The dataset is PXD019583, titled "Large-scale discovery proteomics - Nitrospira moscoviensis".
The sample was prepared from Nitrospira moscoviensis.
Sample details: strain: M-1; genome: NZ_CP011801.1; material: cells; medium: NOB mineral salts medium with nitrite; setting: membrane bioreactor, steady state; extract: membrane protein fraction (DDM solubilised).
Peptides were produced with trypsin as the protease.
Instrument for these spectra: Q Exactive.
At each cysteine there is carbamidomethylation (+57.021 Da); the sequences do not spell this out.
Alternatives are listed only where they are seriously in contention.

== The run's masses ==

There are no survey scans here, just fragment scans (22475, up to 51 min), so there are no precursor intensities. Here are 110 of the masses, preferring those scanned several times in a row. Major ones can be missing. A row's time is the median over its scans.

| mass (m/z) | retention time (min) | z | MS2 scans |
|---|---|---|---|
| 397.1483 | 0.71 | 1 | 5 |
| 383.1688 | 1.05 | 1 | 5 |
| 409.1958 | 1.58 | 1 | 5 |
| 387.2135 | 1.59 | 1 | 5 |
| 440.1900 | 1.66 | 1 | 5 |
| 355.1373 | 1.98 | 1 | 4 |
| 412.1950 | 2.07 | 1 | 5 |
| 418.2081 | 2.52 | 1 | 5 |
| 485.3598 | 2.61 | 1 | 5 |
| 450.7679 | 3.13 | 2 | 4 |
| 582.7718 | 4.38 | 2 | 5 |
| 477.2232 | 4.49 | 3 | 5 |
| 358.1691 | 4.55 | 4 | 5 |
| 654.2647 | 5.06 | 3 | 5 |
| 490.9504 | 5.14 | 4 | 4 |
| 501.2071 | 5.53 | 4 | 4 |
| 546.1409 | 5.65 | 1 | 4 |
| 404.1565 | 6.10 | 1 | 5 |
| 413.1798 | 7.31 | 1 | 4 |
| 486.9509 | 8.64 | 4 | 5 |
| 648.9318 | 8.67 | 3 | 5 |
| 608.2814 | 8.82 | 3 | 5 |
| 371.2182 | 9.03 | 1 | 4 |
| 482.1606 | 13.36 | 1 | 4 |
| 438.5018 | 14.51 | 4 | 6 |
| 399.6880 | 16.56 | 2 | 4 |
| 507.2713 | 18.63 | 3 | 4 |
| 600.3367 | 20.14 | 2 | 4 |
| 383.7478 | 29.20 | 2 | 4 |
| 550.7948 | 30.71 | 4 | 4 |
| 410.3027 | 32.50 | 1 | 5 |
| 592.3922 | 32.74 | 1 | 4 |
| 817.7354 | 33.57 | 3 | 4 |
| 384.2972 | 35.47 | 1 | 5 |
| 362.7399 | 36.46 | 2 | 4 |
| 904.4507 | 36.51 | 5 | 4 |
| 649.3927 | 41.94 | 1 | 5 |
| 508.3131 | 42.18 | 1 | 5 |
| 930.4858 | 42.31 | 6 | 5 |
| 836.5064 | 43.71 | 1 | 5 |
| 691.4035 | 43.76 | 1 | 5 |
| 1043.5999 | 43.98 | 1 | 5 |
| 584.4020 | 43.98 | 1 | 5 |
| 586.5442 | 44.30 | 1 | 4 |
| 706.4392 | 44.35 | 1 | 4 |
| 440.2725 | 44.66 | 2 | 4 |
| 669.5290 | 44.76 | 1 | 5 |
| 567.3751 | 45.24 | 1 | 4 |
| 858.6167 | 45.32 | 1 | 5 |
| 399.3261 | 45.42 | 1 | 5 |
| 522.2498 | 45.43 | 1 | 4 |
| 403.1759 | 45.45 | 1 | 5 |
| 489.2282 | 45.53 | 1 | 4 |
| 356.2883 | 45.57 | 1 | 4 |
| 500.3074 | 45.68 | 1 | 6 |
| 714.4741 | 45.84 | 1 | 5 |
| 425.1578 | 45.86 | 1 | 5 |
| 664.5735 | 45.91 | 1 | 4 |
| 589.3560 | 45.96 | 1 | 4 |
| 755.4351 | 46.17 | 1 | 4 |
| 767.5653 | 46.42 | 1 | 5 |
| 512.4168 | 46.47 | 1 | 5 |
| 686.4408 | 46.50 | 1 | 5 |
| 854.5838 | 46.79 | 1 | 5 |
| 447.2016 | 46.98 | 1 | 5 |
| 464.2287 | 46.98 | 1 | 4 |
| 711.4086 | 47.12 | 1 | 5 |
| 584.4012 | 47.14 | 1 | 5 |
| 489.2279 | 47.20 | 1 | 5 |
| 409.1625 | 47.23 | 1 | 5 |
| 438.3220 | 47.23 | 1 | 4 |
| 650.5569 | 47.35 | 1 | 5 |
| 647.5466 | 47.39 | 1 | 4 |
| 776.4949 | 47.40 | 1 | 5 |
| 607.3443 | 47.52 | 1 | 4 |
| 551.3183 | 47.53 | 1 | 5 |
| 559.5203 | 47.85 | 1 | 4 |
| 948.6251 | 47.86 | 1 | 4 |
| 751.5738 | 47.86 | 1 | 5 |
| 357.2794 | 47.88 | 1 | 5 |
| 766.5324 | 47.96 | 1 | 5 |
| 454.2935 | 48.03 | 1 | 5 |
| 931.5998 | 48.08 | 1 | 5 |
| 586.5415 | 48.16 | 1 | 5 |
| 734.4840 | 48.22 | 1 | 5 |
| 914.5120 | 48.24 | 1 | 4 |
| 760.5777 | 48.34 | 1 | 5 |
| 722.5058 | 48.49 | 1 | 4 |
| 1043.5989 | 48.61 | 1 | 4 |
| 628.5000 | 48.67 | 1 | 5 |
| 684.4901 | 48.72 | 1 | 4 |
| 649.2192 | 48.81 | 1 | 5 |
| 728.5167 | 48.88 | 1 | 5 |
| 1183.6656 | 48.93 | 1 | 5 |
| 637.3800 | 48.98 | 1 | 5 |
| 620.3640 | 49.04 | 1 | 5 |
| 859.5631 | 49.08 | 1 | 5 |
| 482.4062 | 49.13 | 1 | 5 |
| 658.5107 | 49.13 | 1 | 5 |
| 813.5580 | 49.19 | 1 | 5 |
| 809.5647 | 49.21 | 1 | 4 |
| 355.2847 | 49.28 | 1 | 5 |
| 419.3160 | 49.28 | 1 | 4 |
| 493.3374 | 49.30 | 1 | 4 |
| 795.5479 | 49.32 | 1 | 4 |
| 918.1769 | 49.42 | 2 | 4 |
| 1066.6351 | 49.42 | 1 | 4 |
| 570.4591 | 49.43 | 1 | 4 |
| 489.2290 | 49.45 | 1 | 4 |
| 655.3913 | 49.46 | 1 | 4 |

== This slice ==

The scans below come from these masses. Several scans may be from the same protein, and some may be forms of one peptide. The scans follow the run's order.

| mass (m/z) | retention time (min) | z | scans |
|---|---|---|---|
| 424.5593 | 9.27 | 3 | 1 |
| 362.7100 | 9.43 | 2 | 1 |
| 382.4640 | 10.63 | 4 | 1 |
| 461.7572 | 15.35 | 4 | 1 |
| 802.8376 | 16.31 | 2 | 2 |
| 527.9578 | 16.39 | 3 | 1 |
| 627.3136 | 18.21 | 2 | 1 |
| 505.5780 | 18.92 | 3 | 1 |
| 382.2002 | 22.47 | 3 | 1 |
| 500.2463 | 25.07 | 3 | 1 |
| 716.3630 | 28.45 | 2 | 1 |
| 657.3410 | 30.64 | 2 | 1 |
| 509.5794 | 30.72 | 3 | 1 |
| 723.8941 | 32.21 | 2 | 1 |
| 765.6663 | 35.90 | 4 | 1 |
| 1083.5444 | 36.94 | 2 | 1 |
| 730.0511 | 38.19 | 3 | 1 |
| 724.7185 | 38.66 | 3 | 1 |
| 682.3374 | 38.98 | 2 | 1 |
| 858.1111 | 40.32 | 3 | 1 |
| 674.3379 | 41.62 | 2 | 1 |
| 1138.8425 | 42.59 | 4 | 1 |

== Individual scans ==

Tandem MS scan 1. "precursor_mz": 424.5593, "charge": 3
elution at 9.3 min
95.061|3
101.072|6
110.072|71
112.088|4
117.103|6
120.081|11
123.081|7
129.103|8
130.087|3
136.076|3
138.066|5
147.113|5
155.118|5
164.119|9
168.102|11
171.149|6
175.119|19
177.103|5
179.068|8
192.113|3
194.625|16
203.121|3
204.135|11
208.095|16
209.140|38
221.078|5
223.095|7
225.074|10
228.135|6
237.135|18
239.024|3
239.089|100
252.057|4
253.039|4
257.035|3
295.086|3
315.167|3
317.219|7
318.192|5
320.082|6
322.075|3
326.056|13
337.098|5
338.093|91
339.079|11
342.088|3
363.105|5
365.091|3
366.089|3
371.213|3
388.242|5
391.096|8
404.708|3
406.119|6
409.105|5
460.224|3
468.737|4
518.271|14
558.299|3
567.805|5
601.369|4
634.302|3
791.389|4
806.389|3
Assignment: HVVQSAFDGRR 99%
From: fructose-bisphosphate aldolase (fbaB, A0A0K2GFX6)
Peak labels:
imm Q 101.072
imm H 110.072
imm R-NH3 112.088
imm F 120.081
y1 175.119
y3²⁺ 194.625
a2 209.140
b2 237.135
internal-VQS 315.167
b3-H2O 318.192
y3-NH3 371.213
y3 388.242
y7²⁺ 404.708
y8-NH3²⁺ 460.224
y8²⁺ 468.737
y9²⁺ 518.271
y10²⁺ 567.805

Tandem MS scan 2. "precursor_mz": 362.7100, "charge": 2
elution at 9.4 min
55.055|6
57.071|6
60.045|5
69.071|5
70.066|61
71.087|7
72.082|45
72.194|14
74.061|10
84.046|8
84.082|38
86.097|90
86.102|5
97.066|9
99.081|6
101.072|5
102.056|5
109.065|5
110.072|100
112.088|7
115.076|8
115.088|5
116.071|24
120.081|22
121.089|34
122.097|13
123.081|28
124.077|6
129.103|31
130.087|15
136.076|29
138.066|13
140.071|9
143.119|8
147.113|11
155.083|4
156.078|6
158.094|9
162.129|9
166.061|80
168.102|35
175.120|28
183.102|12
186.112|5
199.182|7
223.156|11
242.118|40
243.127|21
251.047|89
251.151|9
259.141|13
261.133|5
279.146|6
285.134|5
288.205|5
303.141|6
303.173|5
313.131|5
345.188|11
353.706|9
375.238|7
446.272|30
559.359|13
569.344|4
Assignment: no peptide assigned

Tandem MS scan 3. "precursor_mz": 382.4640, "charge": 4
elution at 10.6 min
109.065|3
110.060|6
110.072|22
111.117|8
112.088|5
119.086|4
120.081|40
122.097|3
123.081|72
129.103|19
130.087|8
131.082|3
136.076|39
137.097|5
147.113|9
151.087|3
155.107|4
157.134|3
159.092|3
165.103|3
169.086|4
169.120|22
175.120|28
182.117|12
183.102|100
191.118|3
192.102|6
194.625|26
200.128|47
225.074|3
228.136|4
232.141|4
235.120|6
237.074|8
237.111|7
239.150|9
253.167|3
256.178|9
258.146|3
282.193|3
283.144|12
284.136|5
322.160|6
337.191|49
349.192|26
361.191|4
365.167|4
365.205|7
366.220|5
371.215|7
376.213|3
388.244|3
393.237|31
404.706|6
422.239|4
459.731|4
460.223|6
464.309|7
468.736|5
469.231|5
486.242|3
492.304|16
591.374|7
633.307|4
Compared with scan 1, this peptide measures about 255.17 Da heavier. Shared peaks include scan 1's y1, y3, y3²⁺, y7²⁺ and y8²⁺. Moved by the same mass: scan 1's b2 to 492.304 (b4 here).
Assignment: VRHVVQSAFDGRR 99%
From: fructose-bisphosphate aldolase (fbaB, A0A0K2GFX6)
Peak labels:
imm H 110.072
imm R-NH3 112.088
imm F 120.081
y3³⁺ 130.087
y1 175.120
y3²⁺ 194.625
b2-NH3 239.150
b2 256.178
y6²⁺ 361.191
y3-NH3 371.215
b3-NH3 376.213
y3 388.244
b3 393.237
y7²⁺ 404.706
y8-H2O²⁺ 459.731
y8-NH3²⁺ 460.223
a4 464.309
y8²⁺ 468.736
y4-NH3 486.242
b4 492.304
b5 591.374
y5-NH3 633.307

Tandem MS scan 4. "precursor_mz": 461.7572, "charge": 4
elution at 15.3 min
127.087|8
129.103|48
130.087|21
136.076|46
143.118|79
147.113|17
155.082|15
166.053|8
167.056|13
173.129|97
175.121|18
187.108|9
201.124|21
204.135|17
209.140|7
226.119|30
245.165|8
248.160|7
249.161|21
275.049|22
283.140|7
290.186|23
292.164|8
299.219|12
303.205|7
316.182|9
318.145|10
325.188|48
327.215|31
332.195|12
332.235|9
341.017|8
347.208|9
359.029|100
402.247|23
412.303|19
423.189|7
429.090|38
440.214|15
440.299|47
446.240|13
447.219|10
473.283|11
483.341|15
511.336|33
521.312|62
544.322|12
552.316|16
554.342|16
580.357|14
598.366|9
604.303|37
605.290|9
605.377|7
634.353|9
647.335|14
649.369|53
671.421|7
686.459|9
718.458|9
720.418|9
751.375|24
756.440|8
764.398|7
Assignment: RGLIASTGPQVDPGYKGK 99%
From: Putative dCTP deaminase (NITMOv2_3786, A0A0K2GHR9)
Peak labels:
y1-H2O 129.103
y1-NH3 130.087
imm Y 136.076
y1 147.113
y2-NH3 187.108
y2 204.135
internal-GPQ 283.140
a3 299.219
internal-PGY 318.145
y6²⁺ 325.188
b3 327.215
a4 412.303
internal-PQVD 440.214
b4 440.299
internal-PGYK 446.240
a5 483.341
b5 511.336
y5 552.316
b6-H2O 580.357
b6 598.366
y6 649.369
b8 756.440
y7 764.398

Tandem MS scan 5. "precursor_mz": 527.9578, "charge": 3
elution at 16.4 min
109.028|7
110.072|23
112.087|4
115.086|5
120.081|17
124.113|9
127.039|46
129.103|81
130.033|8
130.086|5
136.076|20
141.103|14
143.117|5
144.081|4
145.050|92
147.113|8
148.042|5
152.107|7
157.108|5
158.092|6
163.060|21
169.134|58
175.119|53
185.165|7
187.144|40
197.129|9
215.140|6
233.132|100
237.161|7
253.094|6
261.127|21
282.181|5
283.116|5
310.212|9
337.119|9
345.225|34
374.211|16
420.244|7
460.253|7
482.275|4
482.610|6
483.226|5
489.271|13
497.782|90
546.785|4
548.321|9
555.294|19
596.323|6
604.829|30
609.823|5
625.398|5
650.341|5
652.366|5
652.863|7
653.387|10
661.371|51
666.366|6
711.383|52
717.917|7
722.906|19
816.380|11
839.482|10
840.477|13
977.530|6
Assignment: M[Oxidation]ILVDHQIRDAVR 99%
From: Putative dCTP deaminase (NITMOv2_3786, A0A0K2GHR9)
Peak labels:
imm H 110.072
imm R-NH3 112.087
y1-H2O 157.108
y1-NH3 158.092
y1 175.119
b2-CH4SO 197.129
a2 233.132
internal-DH 253.094
b2 261.127
b3-CH4SO 310.212
y3 345.225
b3 374.211
y7-H2O²⁺ 420.244
y4 460.253
y8-NH3²⁺ 489.271
y8²⁺ 497.782
y9-NH3²⁺ 546.785
y9²⁺ 555.294
y10²⁺ 604.829
y11-H2O²⁺ 652.366
y11-NH3²⁺ 652.863
y11²⁺ 661.371
y12²⁺ 717.917
y7-H2O 839.482
y7-NH3 840.477
y8-NH3 977.530

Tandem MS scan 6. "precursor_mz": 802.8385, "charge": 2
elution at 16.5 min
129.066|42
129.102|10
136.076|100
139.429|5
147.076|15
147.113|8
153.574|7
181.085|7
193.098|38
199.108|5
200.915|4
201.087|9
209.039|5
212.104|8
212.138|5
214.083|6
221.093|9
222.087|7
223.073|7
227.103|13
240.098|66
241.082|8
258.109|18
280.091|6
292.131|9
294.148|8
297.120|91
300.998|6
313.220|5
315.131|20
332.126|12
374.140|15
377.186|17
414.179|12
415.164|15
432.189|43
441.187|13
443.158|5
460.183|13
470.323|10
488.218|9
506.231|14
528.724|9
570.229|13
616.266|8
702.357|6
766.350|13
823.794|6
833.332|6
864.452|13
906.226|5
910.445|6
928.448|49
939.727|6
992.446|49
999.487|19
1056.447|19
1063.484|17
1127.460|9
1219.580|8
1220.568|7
Assignment: no peptide assigned

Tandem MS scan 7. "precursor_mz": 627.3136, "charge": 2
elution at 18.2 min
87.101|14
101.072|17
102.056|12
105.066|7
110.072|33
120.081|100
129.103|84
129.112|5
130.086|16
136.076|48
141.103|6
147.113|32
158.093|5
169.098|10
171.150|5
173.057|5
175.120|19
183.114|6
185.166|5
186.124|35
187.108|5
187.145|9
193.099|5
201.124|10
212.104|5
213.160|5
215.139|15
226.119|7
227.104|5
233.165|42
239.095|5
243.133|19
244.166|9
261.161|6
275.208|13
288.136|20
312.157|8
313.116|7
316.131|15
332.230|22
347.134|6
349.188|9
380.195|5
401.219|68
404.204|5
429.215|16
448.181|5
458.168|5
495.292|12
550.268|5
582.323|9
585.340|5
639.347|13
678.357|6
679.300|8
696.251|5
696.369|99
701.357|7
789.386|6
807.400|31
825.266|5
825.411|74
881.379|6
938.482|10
Assignment: [Gln->pyro-Glu]-QGFIEGGSYGKK 99%
From: Putative dCTP deaminase (NITMOv2_3786, A0A0K2GHR9)
Peak labels:
imm Q 101.072
imm E 102.056
imm F 120.081
y1-H2O 129.103
y1-NH3 130.086
imm Y 136.076
y1 147.113
internal-GK 186.124
internal-IE-CO 215.139
internal-FI-CO 233.165
internal-IE 243.133
internal-FI 261.161
y2 275.208
a3 288.136
b3 316.131
y3 332.230
internal-YGK 349.188
a4 401.219
y8-H2O²⁺ 404.204
b4 429.215
y4 495.292
y5 582.323
y6 639.347
y7-H2O 678.357
y7 696.369
y8-H2O 807.400
y8 825.411

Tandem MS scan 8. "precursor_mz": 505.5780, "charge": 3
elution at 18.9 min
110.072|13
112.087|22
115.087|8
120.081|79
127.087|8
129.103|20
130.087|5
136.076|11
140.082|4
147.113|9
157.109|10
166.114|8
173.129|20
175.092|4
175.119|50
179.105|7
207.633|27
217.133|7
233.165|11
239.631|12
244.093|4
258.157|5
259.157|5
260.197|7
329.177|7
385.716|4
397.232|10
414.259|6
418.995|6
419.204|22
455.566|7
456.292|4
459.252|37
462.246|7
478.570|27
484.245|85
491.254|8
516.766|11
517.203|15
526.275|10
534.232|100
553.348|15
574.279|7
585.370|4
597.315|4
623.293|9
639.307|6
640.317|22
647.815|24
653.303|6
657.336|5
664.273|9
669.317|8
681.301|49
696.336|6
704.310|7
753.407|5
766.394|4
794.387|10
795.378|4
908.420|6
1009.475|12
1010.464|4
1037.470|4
Assignment: RFDDFLNEM[Oxidation]RR 99%
From: Putative dCTP deaminase (NITMOv2_3786, A0A0K2GHR9)
Peak labels:
imm R-NH3 112.087
imm F 120.081
y1-H2O 157.109
y2²⁺ 166.114
y1 175.119
y3-CH4SO²⁺ 207.633
y3²⁺ 239.631
y3-CH4SO 414.259
b3 419.204
y7-CH4SO²⁺ 459.252
parent-CH4SO³⁺ 484.245
y7²⁺ 491.254
b4-NH3 517.203
b4 534.232
a5 653.303
b5-NH3 664.273
b5 681.301
y5-NH3 704.310
a6 766.394
b6 794.387
b7 908.420
a8 1009.475
b8 1037.470

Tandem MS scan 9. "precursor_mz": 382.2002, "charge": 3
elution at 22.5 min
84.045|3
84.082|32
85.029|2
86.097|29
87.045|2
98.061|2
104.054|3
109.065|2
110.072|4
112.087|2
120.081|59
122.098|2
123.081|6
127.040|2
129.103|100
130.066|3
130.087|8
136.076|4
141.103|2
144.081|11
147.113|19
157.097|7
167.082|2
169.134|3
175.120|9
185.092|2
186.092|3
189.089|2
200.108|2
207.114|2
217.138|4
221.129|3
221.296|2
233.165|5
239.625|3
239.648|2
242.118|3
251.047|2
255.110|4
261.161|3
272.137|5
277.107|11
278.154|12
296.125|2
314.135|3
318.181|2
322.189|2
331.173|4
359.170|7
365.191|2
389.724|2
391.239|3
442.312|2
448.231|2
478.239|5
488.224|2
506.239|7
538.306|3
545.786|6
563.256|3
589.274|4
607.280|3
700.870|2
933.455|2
Assignment: DRSFTFIMK 99%
From: Large ribosomal subunit protein uL11 (rplK, A0A0K2G9T3)
Peak labels:
imm K-NH3 84.082
imm L/I 86.097
imm M 104.054
imm R-NH3 112.087
imm F 120.081
y1-H2O 129.103
y1-NH3 130.087
y1 147.113
b2-NH3 255.110
b2 272.137
y2 278.154
a3 331.173
b3 359.170
y3 391.239
a4 478.239
b4-H2O 488.224
b4 506.239
y4 538.306
b5-H2O 589.274
b5 607.280

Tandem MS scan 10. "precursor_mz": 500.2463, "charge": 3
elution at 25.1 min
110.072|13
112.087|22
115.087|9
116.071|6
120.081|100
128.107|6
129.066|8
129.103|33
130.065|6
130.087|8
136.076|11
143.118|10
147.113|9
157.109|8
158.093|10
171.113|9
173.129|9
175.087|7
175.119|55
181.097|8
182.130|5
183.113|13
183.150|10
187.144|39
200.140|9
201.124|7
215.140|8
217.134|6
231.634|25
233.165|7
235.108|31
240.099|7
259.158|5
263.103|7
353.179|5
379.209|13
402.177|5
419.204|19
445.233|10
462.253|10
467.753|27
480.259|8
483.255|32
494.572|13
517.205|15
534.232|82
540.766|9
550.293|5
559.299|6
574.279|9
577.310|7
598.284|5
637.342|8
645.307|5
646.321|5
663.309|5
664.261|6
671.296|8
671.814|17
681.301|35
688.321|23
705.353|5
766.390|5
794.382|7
Against scan 8, the neutral mass is about 16.00 Da lighter. Shared peaks include scan 8's b3, b4, b5, b6 and y1. Shifted by that mass, divided by the ion's charge: scan 8's y3²⁺ to 231.634, y7²⁺ to 483.255.
Assignment: RFDDFLNEMRR 99%
From: Putative dCTP deaminase (NITMOv2_3786, A0A0K2GHR9)
Peak labels:
imm R-NH3 112.087
imm F 120.081
y1-H2O 157.109
y1-NH3 158.093
y1 175.119
y3²⁺ 231.634
internal-FD-CO 235.108
internal-FD 263.103
y5²⁺ 353.179
b3-NH3 402.177
b3 419.204
y3-NH3 445.233
y7²⁺ 483.255
parent-NH3³⁺ 494.572
b4-NH3 517.205
b4 534.232
y8²⁺ 540.766
y4-NH3 574.279
y9²⁺ 598.284
y10-NH3²⁺ 663.309
y10²⁺ 671.814
b5 681.301
y5-NH3 688.321
y5 705.353
a6 766.390
b6 794.382

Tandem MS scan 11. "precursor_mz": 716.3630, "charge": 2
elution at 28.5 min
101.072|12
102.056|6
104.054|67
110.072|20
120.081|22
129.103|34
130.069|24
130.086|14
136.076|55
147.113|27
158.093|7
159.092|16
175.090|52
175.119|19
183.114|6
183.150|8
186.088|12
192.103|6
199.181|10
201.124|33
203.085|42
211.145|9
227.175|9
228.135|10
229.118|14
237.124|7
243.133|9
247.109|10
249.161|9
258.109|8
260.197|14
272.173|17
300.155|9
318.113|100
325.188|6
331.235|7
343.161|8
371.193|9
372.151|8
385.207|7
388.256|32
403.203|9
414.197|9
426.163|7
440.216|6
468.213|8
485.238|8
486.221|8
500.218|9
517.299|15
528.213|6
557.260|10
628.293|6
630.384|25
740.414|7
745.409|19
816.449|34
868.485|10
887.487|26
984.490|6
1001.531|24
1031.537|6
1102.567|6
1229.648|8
Assignment: MADLNAADLEGAIK 99%
From: Large ribosomal subunit protein uL11 (rplK, A0A0K2G9T3)
Peak labels:
imm E 102.056
imm M 104.054
y1-H2O 129.103
y1-NH3 130.086
y1 147.113
internal-NA-CO 158.093
a2 175.090
internal-NA 186.088
internal-DL-CO 201.124
b2 203.085
internal-LN 228.135
internal-DL 229.118
internal-LE 243.133
internal-AAD 258.109
y2 260.197
internal-ADL 300.155
b3 318.113
y3 331.235
internal-DLN 343.161
internal-AADL 371.193
internal-NAAD 372.151
y4 388.256
internal-ADLN 414.197
y5 517.299
b5-NH3 528.213
y6 630.384
y7 745.409
y8 816.449
y9 887.487
y10 1001.531
y12 1229.648

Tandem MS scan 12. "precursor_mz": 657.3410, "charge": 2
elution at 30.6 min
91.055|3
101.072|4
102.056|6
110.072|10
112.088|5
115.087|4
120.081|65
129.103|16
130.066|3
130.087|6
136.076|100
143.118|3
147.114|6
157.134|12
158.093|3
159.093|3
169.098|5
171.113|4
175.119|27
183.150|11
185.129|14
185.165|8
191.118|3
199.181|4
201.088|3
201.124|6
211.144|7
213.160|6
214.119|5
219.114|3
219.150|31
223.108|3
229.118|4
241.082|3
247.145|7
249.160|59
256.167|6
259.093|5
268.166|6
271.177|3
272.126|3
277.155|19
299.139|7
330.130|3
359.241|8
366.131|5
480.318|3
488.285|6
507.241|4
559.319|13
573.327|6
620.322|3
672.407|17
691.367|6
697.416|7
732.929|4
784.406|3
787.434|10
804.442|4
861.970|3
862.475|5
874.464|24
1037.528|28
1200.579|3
Assignment: LYYSDIAEALR 99%
From: Putative dCTP deaminase (NITMOv2_3786, A0A0K2GHR9)
Peak labels:
imm E 102.056
imm R-NH3 112.088
imm Y 136.076
y1-NH3 158.093
y1 175.119
internal-AE 201.088
internal-DI-CO 201.124
internal-DI 229.118
a2 249.160
y2-NH3 271.177
internal-AEA 272.126
b2 277.155
y3 359.241
internal-YSD 366.131
y4 488.285
y5 559.319
y6 672.407
y7 787.434
y8 874.464
y9 1037.528
Looks chimeric with: ALVNLLALSGSEK (2+, m/z 657.89): y1 147.114, b2 185.129, y5 507.241, y6 620.322, y7 691.367, y8 804.442

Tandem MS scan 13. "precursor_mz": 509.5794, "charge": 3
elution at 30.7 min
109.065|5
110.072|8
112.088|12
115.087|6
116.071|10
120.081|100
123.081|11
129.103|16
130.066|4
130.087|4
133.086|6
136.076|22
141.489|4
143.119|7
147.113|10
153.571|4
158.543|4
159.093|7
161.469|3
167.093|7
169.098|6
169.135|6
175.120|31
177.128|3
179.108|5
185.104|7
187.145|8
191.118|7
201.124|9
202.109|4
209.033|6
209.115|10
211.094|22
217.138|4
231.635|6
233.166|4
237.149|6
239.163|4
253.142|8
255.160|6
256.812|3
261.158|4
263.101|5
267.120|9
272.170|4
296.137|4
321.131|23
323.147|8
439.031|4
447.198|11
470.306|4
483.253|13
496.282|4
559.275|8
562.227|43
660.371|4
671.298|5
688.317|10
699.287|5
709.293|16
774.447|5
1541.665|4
Compared with scan 10, the neutral mass is about 28.00 Da heavier. Recurring here: scan 10's y1, y3²⁺ and y7²⁺. Moved by the same mass: scan 10's b3 to 447.198, b4 to 562.227, b5 to 709.293.
Assignment: [Formyl]-RFDDFLNEMRR 85%
From: Putative dCTP deaminase (NITMOv2_3786, A0A0K2GHR9)
Peak labels:
imm R-NH3 112.088
imm F 120.081
y1 175.120
b1 185.104
y3²⁺ 231.635
b3 447.198
y7²⁺ 483.253
b4 562.227
y5-NH3 688.317
b5 709.293

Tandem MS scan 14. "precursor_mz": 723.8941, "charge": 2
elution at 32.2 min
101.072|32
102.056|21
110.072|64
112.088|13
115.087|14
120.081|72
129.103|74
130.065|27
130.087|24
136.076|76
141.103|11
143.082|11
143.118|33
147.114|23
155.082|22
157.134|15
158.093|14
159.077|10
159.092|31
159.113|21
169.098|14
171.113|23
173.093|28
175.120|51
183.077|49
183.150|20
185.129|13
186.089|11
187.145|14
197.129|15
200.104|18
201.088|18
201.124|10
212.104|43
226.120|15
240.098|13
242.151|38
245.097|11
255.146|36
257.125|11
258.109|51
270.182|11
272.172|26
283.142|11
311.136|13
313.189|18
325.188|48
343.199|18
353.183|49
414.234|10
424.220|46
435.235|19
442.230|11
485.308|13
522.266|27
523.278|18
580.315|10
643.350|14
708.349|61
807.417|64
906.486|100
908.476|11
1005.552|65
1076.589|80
Assignment: EAGLAVVVWSYPR 99%
From: fructose-bisphosphate aldolase (fbaB, A0A0K2GFX6)
Peak labels:
a1 102.056
imm R-NH3 112.088
imm Y 136.076
internal-GL-CO 143.118
internal-LA-CO 157.134
y1-NH3 158.093
imm W 159.092
internal-GL 171.113
a2 173.093
y1 175.120
b2-H2O 183.077
internal-LA 185.129
b2 201.088
b3-H2O 240.098
internal-AGL 242.151
y2-NH3 255.146
b3 258.109
internal-AVV 270.182
y2 272.172
internal-AGLA 313.189
b4-H2O 353.183
a5 414.234
b5-H2O 424.220
y3 435.235
b5 442.230
y4 522.266
y5 708.349
y6 807.417
y7 906.486
y8 1005.552
y9 1076.589

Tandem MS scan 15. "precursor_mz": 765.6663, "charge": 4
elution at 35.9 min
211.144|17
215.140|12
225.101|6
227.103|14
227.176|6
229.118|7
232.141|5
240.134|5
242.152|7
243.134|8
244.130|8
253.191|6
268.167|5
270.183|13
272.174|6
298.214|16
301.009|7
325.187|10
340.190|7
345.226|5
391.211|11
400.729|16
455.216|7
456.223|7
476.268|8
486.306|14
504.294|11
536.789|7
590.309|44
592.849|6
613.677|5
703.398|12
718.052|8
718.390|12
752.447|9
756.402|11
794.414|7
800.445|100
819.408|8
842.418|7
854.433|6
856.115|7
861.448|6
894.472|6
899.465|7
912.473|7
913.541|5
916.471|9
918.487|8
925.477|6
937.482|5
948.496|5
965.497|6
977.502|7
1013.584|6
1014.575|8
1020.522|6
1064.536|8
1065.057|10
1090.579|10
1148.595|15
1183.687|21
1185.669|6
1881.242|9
Assignment: AYRIPPYGTALLM[Oxidation]THETLTIPINMIGR at M+1 98%
From: Putative dCTP deaminase (NITMOv2_3786, A0A0K2GHR9)
Peak labels:
internal-IP 211.144
internal-TL 215.140
internal-LL 227.176
y2 232.141
internal-ALL 298.214
internal-PIN 325.187
y3 345.226
b3 391.211
y7²⁺ 400.729
y4 476.268
b4 504.294
b10-H2O²⁺ 536.789
y5 590.309
y6 703.398
y7 800.445
b7 861.448
y8 913.541
b8 918.487
y9 1014.575
b19-H2O²⁺ 1064.536
b19-NH3²⁺ 1065.057
b10 1090.579

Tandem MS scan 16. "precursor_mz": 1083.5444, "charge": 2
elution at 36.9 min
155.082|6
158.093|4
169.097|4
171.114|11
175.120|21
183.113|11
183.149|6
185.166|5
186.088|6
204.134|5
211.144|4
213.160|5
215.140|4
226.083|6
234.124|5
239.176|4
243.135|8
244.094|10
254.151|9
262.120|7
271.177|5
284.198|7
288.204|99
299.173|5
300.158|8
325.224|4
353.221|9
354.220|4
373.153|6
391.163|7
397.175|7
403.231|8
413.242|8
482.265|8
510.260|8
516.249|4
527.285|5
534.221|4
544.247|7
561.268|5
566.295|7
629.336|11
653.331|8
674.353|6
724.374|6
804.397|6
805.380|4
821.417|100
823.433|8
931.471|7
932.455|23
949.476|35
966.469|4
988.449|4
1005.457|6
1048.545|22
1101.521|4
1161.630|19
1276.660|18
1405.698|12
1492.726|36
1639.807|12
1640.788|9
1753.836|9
Assignment: LGIENFSEDLVQPASYDLR 99%
From: Putative dCTP deaminase (NITMOv2_3786, A0A0K2GHR9)
Peak labels:
y1-NH3 158.093
internal-PA 169.097
b2 171.114
y1 175.120
internal-LV-CO 185.166
internal-LV 213.160
internal-IE-CO 215.140
internal-EN-H2O 226.083
internal-NF-CO 234.124
internal-IE 243.135
internal-EN 244.094
internal-NF 262.120
y2-NH3 271.177
b3 284.198
y2 288.204
internal-GIE 300.158
internal-ENF-H2O 373.153
internal-ENF 391.163
y3 403.231
b4 413.242
b5-NH3 510.260
b5 527.285
internal-PASYD 534.221
y4 566.295
y5 653.331
b6 674.353
y7-NH3 804.397
y7 821.417
y8-H2O 931.471
y8-NH3 932.455
y8 949.476
b9 1005.457
y9 1048.545
b10-NH3 1101.521
y10 1161.630
y11 1276.660
y12 1405.698
y13 1492.726
y14 1639.807
y15 1753.836

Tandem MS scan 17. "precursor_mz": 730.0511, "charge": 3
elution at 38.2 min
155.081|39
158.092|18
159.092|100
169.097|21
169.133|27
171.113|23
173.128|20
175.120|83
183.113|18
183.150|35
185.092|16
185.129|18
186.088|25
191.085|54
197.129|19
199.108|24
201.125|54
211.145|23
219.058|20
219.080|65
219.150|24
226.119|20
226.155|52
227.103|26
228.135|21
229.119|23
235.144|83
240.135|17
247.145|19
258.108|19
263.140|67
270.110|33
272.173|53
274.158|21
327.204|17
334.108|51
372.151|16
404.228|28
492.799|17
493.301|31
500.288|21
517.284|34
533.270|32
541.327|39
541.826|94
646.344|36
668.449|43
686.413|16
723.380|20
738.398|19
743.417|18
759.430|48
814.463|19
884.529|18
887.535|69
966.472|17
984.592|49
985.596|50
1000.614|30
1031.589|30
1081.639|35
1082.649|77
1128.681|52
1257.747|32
Assignment: M[Oxidation]ADLNAADLEGAIKIIEGTAR 99%
From: Large ribosomal subunit protein uL11 (rplK, A0A0K2G9T3)
Peak labels:
b2-CH4SO 155.081
y1-NH3 158.092
y1 175.120
a2 191.085
b2 219.080
internal-AAD 258.108
b3-CH4SO 270.110
b3 334.108
internal-NAAD 372.151
y4 404.228
y5 533.270
y6 646.344
y14²⁺ 743.417
y7 759.430
y16²⁺ 814.463
y8 887.535
y9 1000.614
y11 1128.681

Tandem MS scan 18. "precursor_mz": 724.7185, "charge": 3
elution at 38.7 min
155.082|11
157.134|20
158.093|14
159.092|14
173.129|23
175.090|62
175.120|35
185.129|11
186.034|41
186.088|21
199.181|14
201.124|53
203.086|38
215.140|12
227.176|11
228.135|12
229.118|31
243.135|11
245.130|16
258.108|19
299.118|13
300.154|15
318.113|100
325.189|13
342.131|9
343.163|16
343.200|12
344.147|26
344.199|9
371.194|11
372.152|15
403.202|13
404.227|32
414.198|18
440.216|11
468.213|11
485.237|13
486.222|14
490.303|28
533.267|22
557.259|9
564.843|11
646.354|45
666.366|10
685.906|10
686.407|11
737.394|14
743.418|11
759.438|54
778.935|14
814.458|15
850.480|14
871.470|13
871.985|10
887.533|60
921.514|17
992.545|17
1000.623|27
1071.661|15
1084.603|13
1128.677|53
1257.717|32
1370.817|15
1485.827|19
Compared with scan 17, this peptide measures about 16.00 Da lighter. Shared peaks include that scan's y5, y6, y7, y8, y9, y11, y14²⁺ and y16²⁺. Moved by the same mass: that scan's b2 to 203.086, b3 to 318.113.
Assignment: MADLNAADLEGAIKIIEGTAR 99%
From: Large ribosomal subunit protein uL11 (rplK, A0A0K2G9T3)
Peak labels:
internal-AI-CO 157.134
y1-NH3 158.093
a2 175.090
y1 175.120
internal-AI 185.129
internal-NA 186.088
internal-II-CO 199.181
internal-DL-CO 201.124
b2 203.086
internal-LE-CO 215.140
internal-II 227.176
internal-LN 228.135
internal-DL 229.118
internal-LE 243.135
internal-AAD 258.108
internal-ADL 300.154
b3 318.113
internal-DLN 343.163
internal-AADL 371.194
internal-NAAD 372.152
y4 404.227
internal-ADLN 414.198
y5 533.267
y11²⁺ 564.843
y6 646.354
y13²⁺ 685.906
y13²⁺ isotope 686.407
y14²⁺ 743.418
y7 759.438
y15²⁺ 778.935
y16²⁺ 814.458
y17²⁺ 871.470
y8 887.533
y9 1000.623
y10 1071.661
y11 1128.677
y12 1257.717
y13 1370.817
y14 1485.827

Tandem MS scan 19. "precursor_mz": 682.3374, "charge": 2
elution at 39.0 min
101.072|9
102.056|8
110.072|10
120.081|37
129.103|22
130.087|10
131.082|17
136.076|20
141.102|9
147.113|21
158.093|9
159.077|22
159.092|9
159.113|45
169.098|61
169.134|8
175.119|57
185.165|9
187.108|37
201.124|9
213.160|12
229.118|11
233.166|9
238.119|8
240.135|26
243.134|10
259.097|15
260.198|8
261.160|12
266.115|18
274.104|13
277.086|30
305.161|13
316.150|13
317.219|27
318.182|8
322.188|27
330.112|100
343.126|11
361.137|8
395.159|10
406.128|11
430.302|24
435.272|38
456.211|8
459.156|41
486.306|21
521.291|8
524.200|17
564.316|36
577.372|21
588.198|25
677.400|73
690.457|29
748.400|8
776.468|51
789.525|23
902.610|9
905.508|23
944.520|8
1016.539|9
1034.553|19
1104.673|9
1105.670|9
Assignment: [Gln->pyro-Glu]-QAM[Oxidation]EEVLELFR 90%
From: Putative dCTP deaminase (NITMOv2_3786, A0A0K2GHR9)
Peak labels:
imm Q 101.072
imm E 102.056
imm F 120.081
y1-NH3 158.093
y1 175.119
internal-VL-CO 185.165
internal-EV-CO 201.124
internal-VL 213.160
internal-EV 229.118
internal-LF-CO 233.166
internal-LE 243.134
internal-LF 261.160
b3-CH4SO 266.115
internal-M[Oxidation]E 277.086
y2-NH3 305.161
y2 322.188
b3 330.112
b4-CH4SO 395.159
internal-M[Oxidation]EE 406.128
y3 435.272
b4 459.156
b5-CH4SO 524.200
y4 564.316
b5 588.198
y5 677.400
y6 776.468
y7 905.508
y8-H2O 1016.539
y8 1034.553
Looks chimeric with: VSASDLVLFLGLK (2+, m/z 681.41): y1 147.113, b2 187.108, y2 260.198, y3 317.219, y4 430.302, y5 577.372, y6 690.457, y7 789.525, y8 902.610, y10 1104.673

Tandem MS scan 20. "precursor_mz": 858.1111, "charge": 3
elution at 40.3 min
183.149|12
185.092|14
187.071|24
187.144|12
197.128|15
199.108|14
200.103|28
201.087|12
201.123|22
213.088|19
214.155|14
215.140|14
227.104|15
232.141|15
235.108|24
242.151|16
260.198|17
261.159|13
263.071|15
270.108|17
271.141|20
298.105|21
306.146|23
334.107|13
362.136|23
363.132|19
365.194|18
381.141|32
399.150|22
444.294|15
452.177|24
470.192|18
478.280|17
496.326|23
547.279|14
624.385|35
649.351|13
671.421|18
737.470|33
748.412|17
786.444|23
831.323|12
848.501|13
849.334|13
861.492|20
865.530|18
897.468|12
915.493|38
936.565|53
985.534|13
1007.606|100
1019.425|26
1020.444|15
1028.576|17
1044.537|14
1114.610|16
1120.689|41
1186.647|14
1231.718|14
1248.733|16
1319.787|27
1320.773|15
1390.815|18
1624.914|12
Assignment: EGETAM[Oxidation]DVVAYAAQIAAQLGAHVIK 99%
From: fructose-bisphosphate aldolase (fbaB, A0A0K2GFX6)
Peak labels:
b2 187.071
internal-AQ 200.103
internal-QI-CO 214.155
internal-AY 235.108
internal-QI 242.151
y2 260.198
internal-M[Oxidation]D 263.071
internal-AAQ 271.141
b3-H2O 298.105
internal-AYA 306.146
internal-AM[Oxidation]D 334.107
internal-GAHV 365.194
b4-H2O 399.150
b5-H2O 470.192
y4 496.326
y6 624.385
y7 737.470
b8-H2O 831.323
y8-NH3 848.501
b8 849.334
y8 865.530
y9 936.565
y10 1007.606
b10 1019.425
y11 1120.689
y12-NH3 1231.718
y12 1248.733
y13 1319.787
y14 1390.815
y16 1624.914

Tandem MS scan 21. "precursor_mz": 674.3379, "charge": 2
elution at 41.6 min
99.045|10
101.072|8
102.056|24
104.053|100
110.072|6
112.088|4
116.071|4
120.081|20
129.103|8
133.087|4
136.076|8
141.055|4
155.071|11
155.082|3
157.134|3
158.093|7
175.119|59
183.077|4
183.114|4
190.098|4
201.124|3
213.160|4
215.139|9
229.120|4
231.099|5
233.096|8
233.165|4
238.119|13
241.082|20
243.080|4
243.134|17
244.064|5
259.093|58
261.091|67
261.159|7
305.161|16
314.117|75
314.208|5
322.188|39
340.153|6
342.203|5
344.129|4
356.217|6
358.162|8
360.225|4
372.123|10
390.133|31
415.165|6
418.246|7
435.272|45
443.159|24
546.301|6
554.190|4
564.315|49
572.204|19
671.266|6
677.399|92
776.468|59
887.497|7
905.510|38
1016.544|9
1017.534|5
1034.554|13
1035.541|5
Relative to scan 19, this peptide measures about 16.00 Da lighter. Shared peaks include scan 19's y1, y2, y3, y4, y5, y6, y7 and y8. Shifted by that mass: scan 19's b3 to 314.117, b4 to 443.159, b5 to 572.204.
Assignment: [Gln->pyro-Glu]-QAMEEVLELFR 99%
From: Putative dCTP deaminase (NITMOv2_3786, A0A0K2GHR9)
Peak labels:
imm Q 101.072
imm E 102.056
imm M 104.053
imm R-NH3 112.088
imm F 120.081
a2 155.082
y1-NH3 158.093
y1 175.119
b2 183.077
internal-EV-CO 201.124
internal-VL 213.160
internal-LE-CO 215.139
internal-EV 229.120
internal-EE-CO 231.099
internal-ME-CO 233.096
internal-LF-CO 233.165
internal-EE-H2O 241.082
internal-ME-H2O 243.080
internal-LE 243.134
internal-EE 259.093
internal-ME 261.091
internal-LF 261.159
y2-NH3 305.161
b3 314.117
y2 322.188
internal-EEV-H2O 340.153
internal-EVL 342.203
internal-LEL 356.217
internal-EEV 358.162
internal-MEE-H2O 372.123
internal-MEE 390.133
a4 415.165
y3-NH3 418.246
y3 435.272
b4 443.159
y4-H2O 546.301
b5-H2O 554.190
y4 564.315
b5 572.204
b6 671.266
y5 677.399
y6 776.468
y7-H2O 887.497
y7 905.510
y8-H2O 1016.544
y8-NH3 1017.534
y8 1034.554

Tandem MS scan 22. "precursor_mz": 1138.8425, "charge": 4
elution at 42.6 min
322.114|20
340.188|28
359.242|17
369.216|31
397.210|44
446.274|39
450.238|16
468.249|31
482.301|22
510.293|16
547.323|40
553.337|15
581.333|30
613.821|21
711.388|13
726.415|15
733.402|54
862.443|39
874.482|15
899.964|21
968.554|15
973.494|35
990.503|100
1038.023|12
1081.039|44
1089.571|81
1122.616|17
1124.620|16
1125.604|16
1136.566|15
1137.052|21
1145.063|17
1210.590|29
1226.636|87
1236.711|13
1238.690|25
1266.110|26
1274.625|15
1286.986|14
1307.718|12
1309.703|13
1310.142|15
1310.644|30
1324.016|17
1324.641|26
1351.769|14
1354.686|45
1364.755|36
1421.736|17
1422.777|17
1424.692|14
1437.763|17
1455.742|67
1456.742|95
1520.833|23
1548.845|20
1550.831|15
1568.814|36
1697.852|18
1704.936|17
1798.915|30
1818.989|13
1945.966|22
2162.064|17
Assignment: AIGPEILEDLVRLEGVNLAQMQSQFTELTQHVQEWTSLAR at M+2 90% or AIGPEILEDLVRLEGVN[Deamidated]LAQMQSQFTELTQHVQEWTSLAR at M+1 10%
From: Putative dCTP deaminase (NITMOv2_3786, A0A0K2GHR9)
Peak labels (top candidate):
internal-PEI 340.188
y3 359.242
internal-IGPE 397.210
y4 446.274
b5-H2O 450.238
b5 468.249
y5 547.323
a6 553.337
b6 581.333
y10²⁺ 613.821
y6 733.402
y7 862.443
y15²⁺ 899.964
y16²⁺ 973.494
y8 990.503
y18²⁺ 1081.039
y9 1089.571
b21-H2O²⁺ 1122.616
y19-NH3²⁺ 1136.566
y19²⁺ 1145.063
y20²⁺ 1210.590
y10 1226.636
y21-NH3²⁺ 1266.110
y21²⁺ 1274.625
y22²⁺ 1310.142
y22²⁺ isotope 1310.644
y34³⁺ 1324.016
y11 1354.686
y12 1455.742
y12 isotope 1456.742
b14 1548.845
y13-H2O 1550.831
y13 1568.814
y14 1697.852
b16 1704.936
y15 1798.915
b17 1818.989
y16 1945.966

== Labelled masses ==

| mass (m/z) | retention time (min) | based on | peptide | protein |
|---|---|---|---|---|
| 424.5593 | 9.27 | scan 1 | HVVQSAFDGRR | fbaB |
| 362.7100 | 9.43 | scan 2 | no label | - |
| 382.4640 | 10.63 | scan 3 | VRHVVQSAFDGRR | fbaB |
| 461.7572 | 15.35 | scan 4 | RGLIASTGPQVDPGYKGK | Putative dCTP deaminase (A0A0K2GHR9) |
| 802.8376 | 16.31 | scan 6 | no label | - |
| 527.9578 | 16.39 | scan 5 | M[Oxidation]ILVDHQIRDAVR | Putative dCTP deaminase (A0A0K2GHR9) |
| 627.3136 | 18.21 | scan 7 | [Gln->pyro-Glu]-QGFIEGGSYGKK | Putative dCTP deaminase (A0A0K2GHR9) |
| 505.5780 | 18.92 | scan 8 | RFDDFLNEM[Oxidation]RR | Putative dCTP deaminase (A0A0K2GHR9) |
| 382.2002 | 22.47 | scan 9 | DRSFTFIMK | rplK |
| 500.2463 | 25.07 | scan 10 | RFDDFLNEMRR | Putative dCTP deaminase (A0A0K2GHR9) |
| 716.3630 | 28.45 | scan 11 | MADLNAADLEGAIK | rplK |
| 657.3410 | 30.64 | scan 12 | LYYSDIAEALR | Putative dCTP deaminase (A0A0K2GHR9) |
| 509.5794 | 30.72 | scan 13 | [Formyl]-RFDDFLNEMRR | Putative dCTP deaminase (A0A0K2GHR9) |
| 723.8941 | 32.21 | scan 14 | EAGLAVVVWSYPR | fbaB |
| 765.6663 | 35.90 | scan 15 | AYRIPPYGTALLM[Oxidation]THETLTIPINMIGR at M+1 | Putative dCTP deaminase (A0A0K2GHR9) |
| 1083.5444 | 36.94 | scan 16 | LGIENFSEDLVQPASYDLR | Putative dCTP deaminase (A0A0K2GHR9) |
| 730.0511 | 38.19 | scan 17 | M[Oxidation]ADLNAADLEGAIKIIEGTAR | rplK |
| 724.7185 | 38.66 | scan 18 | MADLNAADLEGAIKIIEGTAR | rplK |
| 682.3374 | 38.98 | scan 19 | [Gln->pyro-Glu]-QAM[Oxidation]EEVLELFR | Putative dCTP deaminase (A0A0K2GHR9) |
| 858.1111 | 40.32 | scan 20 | EGETAM[Oxidation]DVVAYAAQIAAQLGAHVIK | fbaB |
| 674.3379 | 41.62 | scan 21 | [Gln->pyro-Glu]-QAMEEVLELFR | Putative dCTP deaminase (A0A0K2GHR9) |
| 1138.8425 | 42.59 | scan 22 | AIGPEILEDLVRLEGVNLAQMQSQFTELTQHVQEWTSLAR at M+2 | Putative dCTP deaminase (A0A0K2GHR9) |

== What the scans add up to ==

- Scans 1, 3, 14 and 20: 4 peptides of fructose-bisphosphate aldolase (fbaB, A0A0K2GFX6). These scans cover residues 161-173, 180-204 and 235-247 of its 307 residues.
- Scans 4, 5, 7, 8, 10, 12, 13, 15, 16, 19, 21 and 22: 9 peptides of Putative dCTP deaminase (NITMOv2_3786, A0A0K2GHR9). These scans cover residues 1-13, 17-35, 60-86, 96-113, 159-209, 239-249, 254-264 and 280-291 of its 304 residues.
- Scans 9, 11, 17 and 18: 3 peptides of Large ribosomal subunit protein uL11 (rplK, A0A0K2G9T3). These scans cover residues 63-71 and 113-133 of its 141 residues.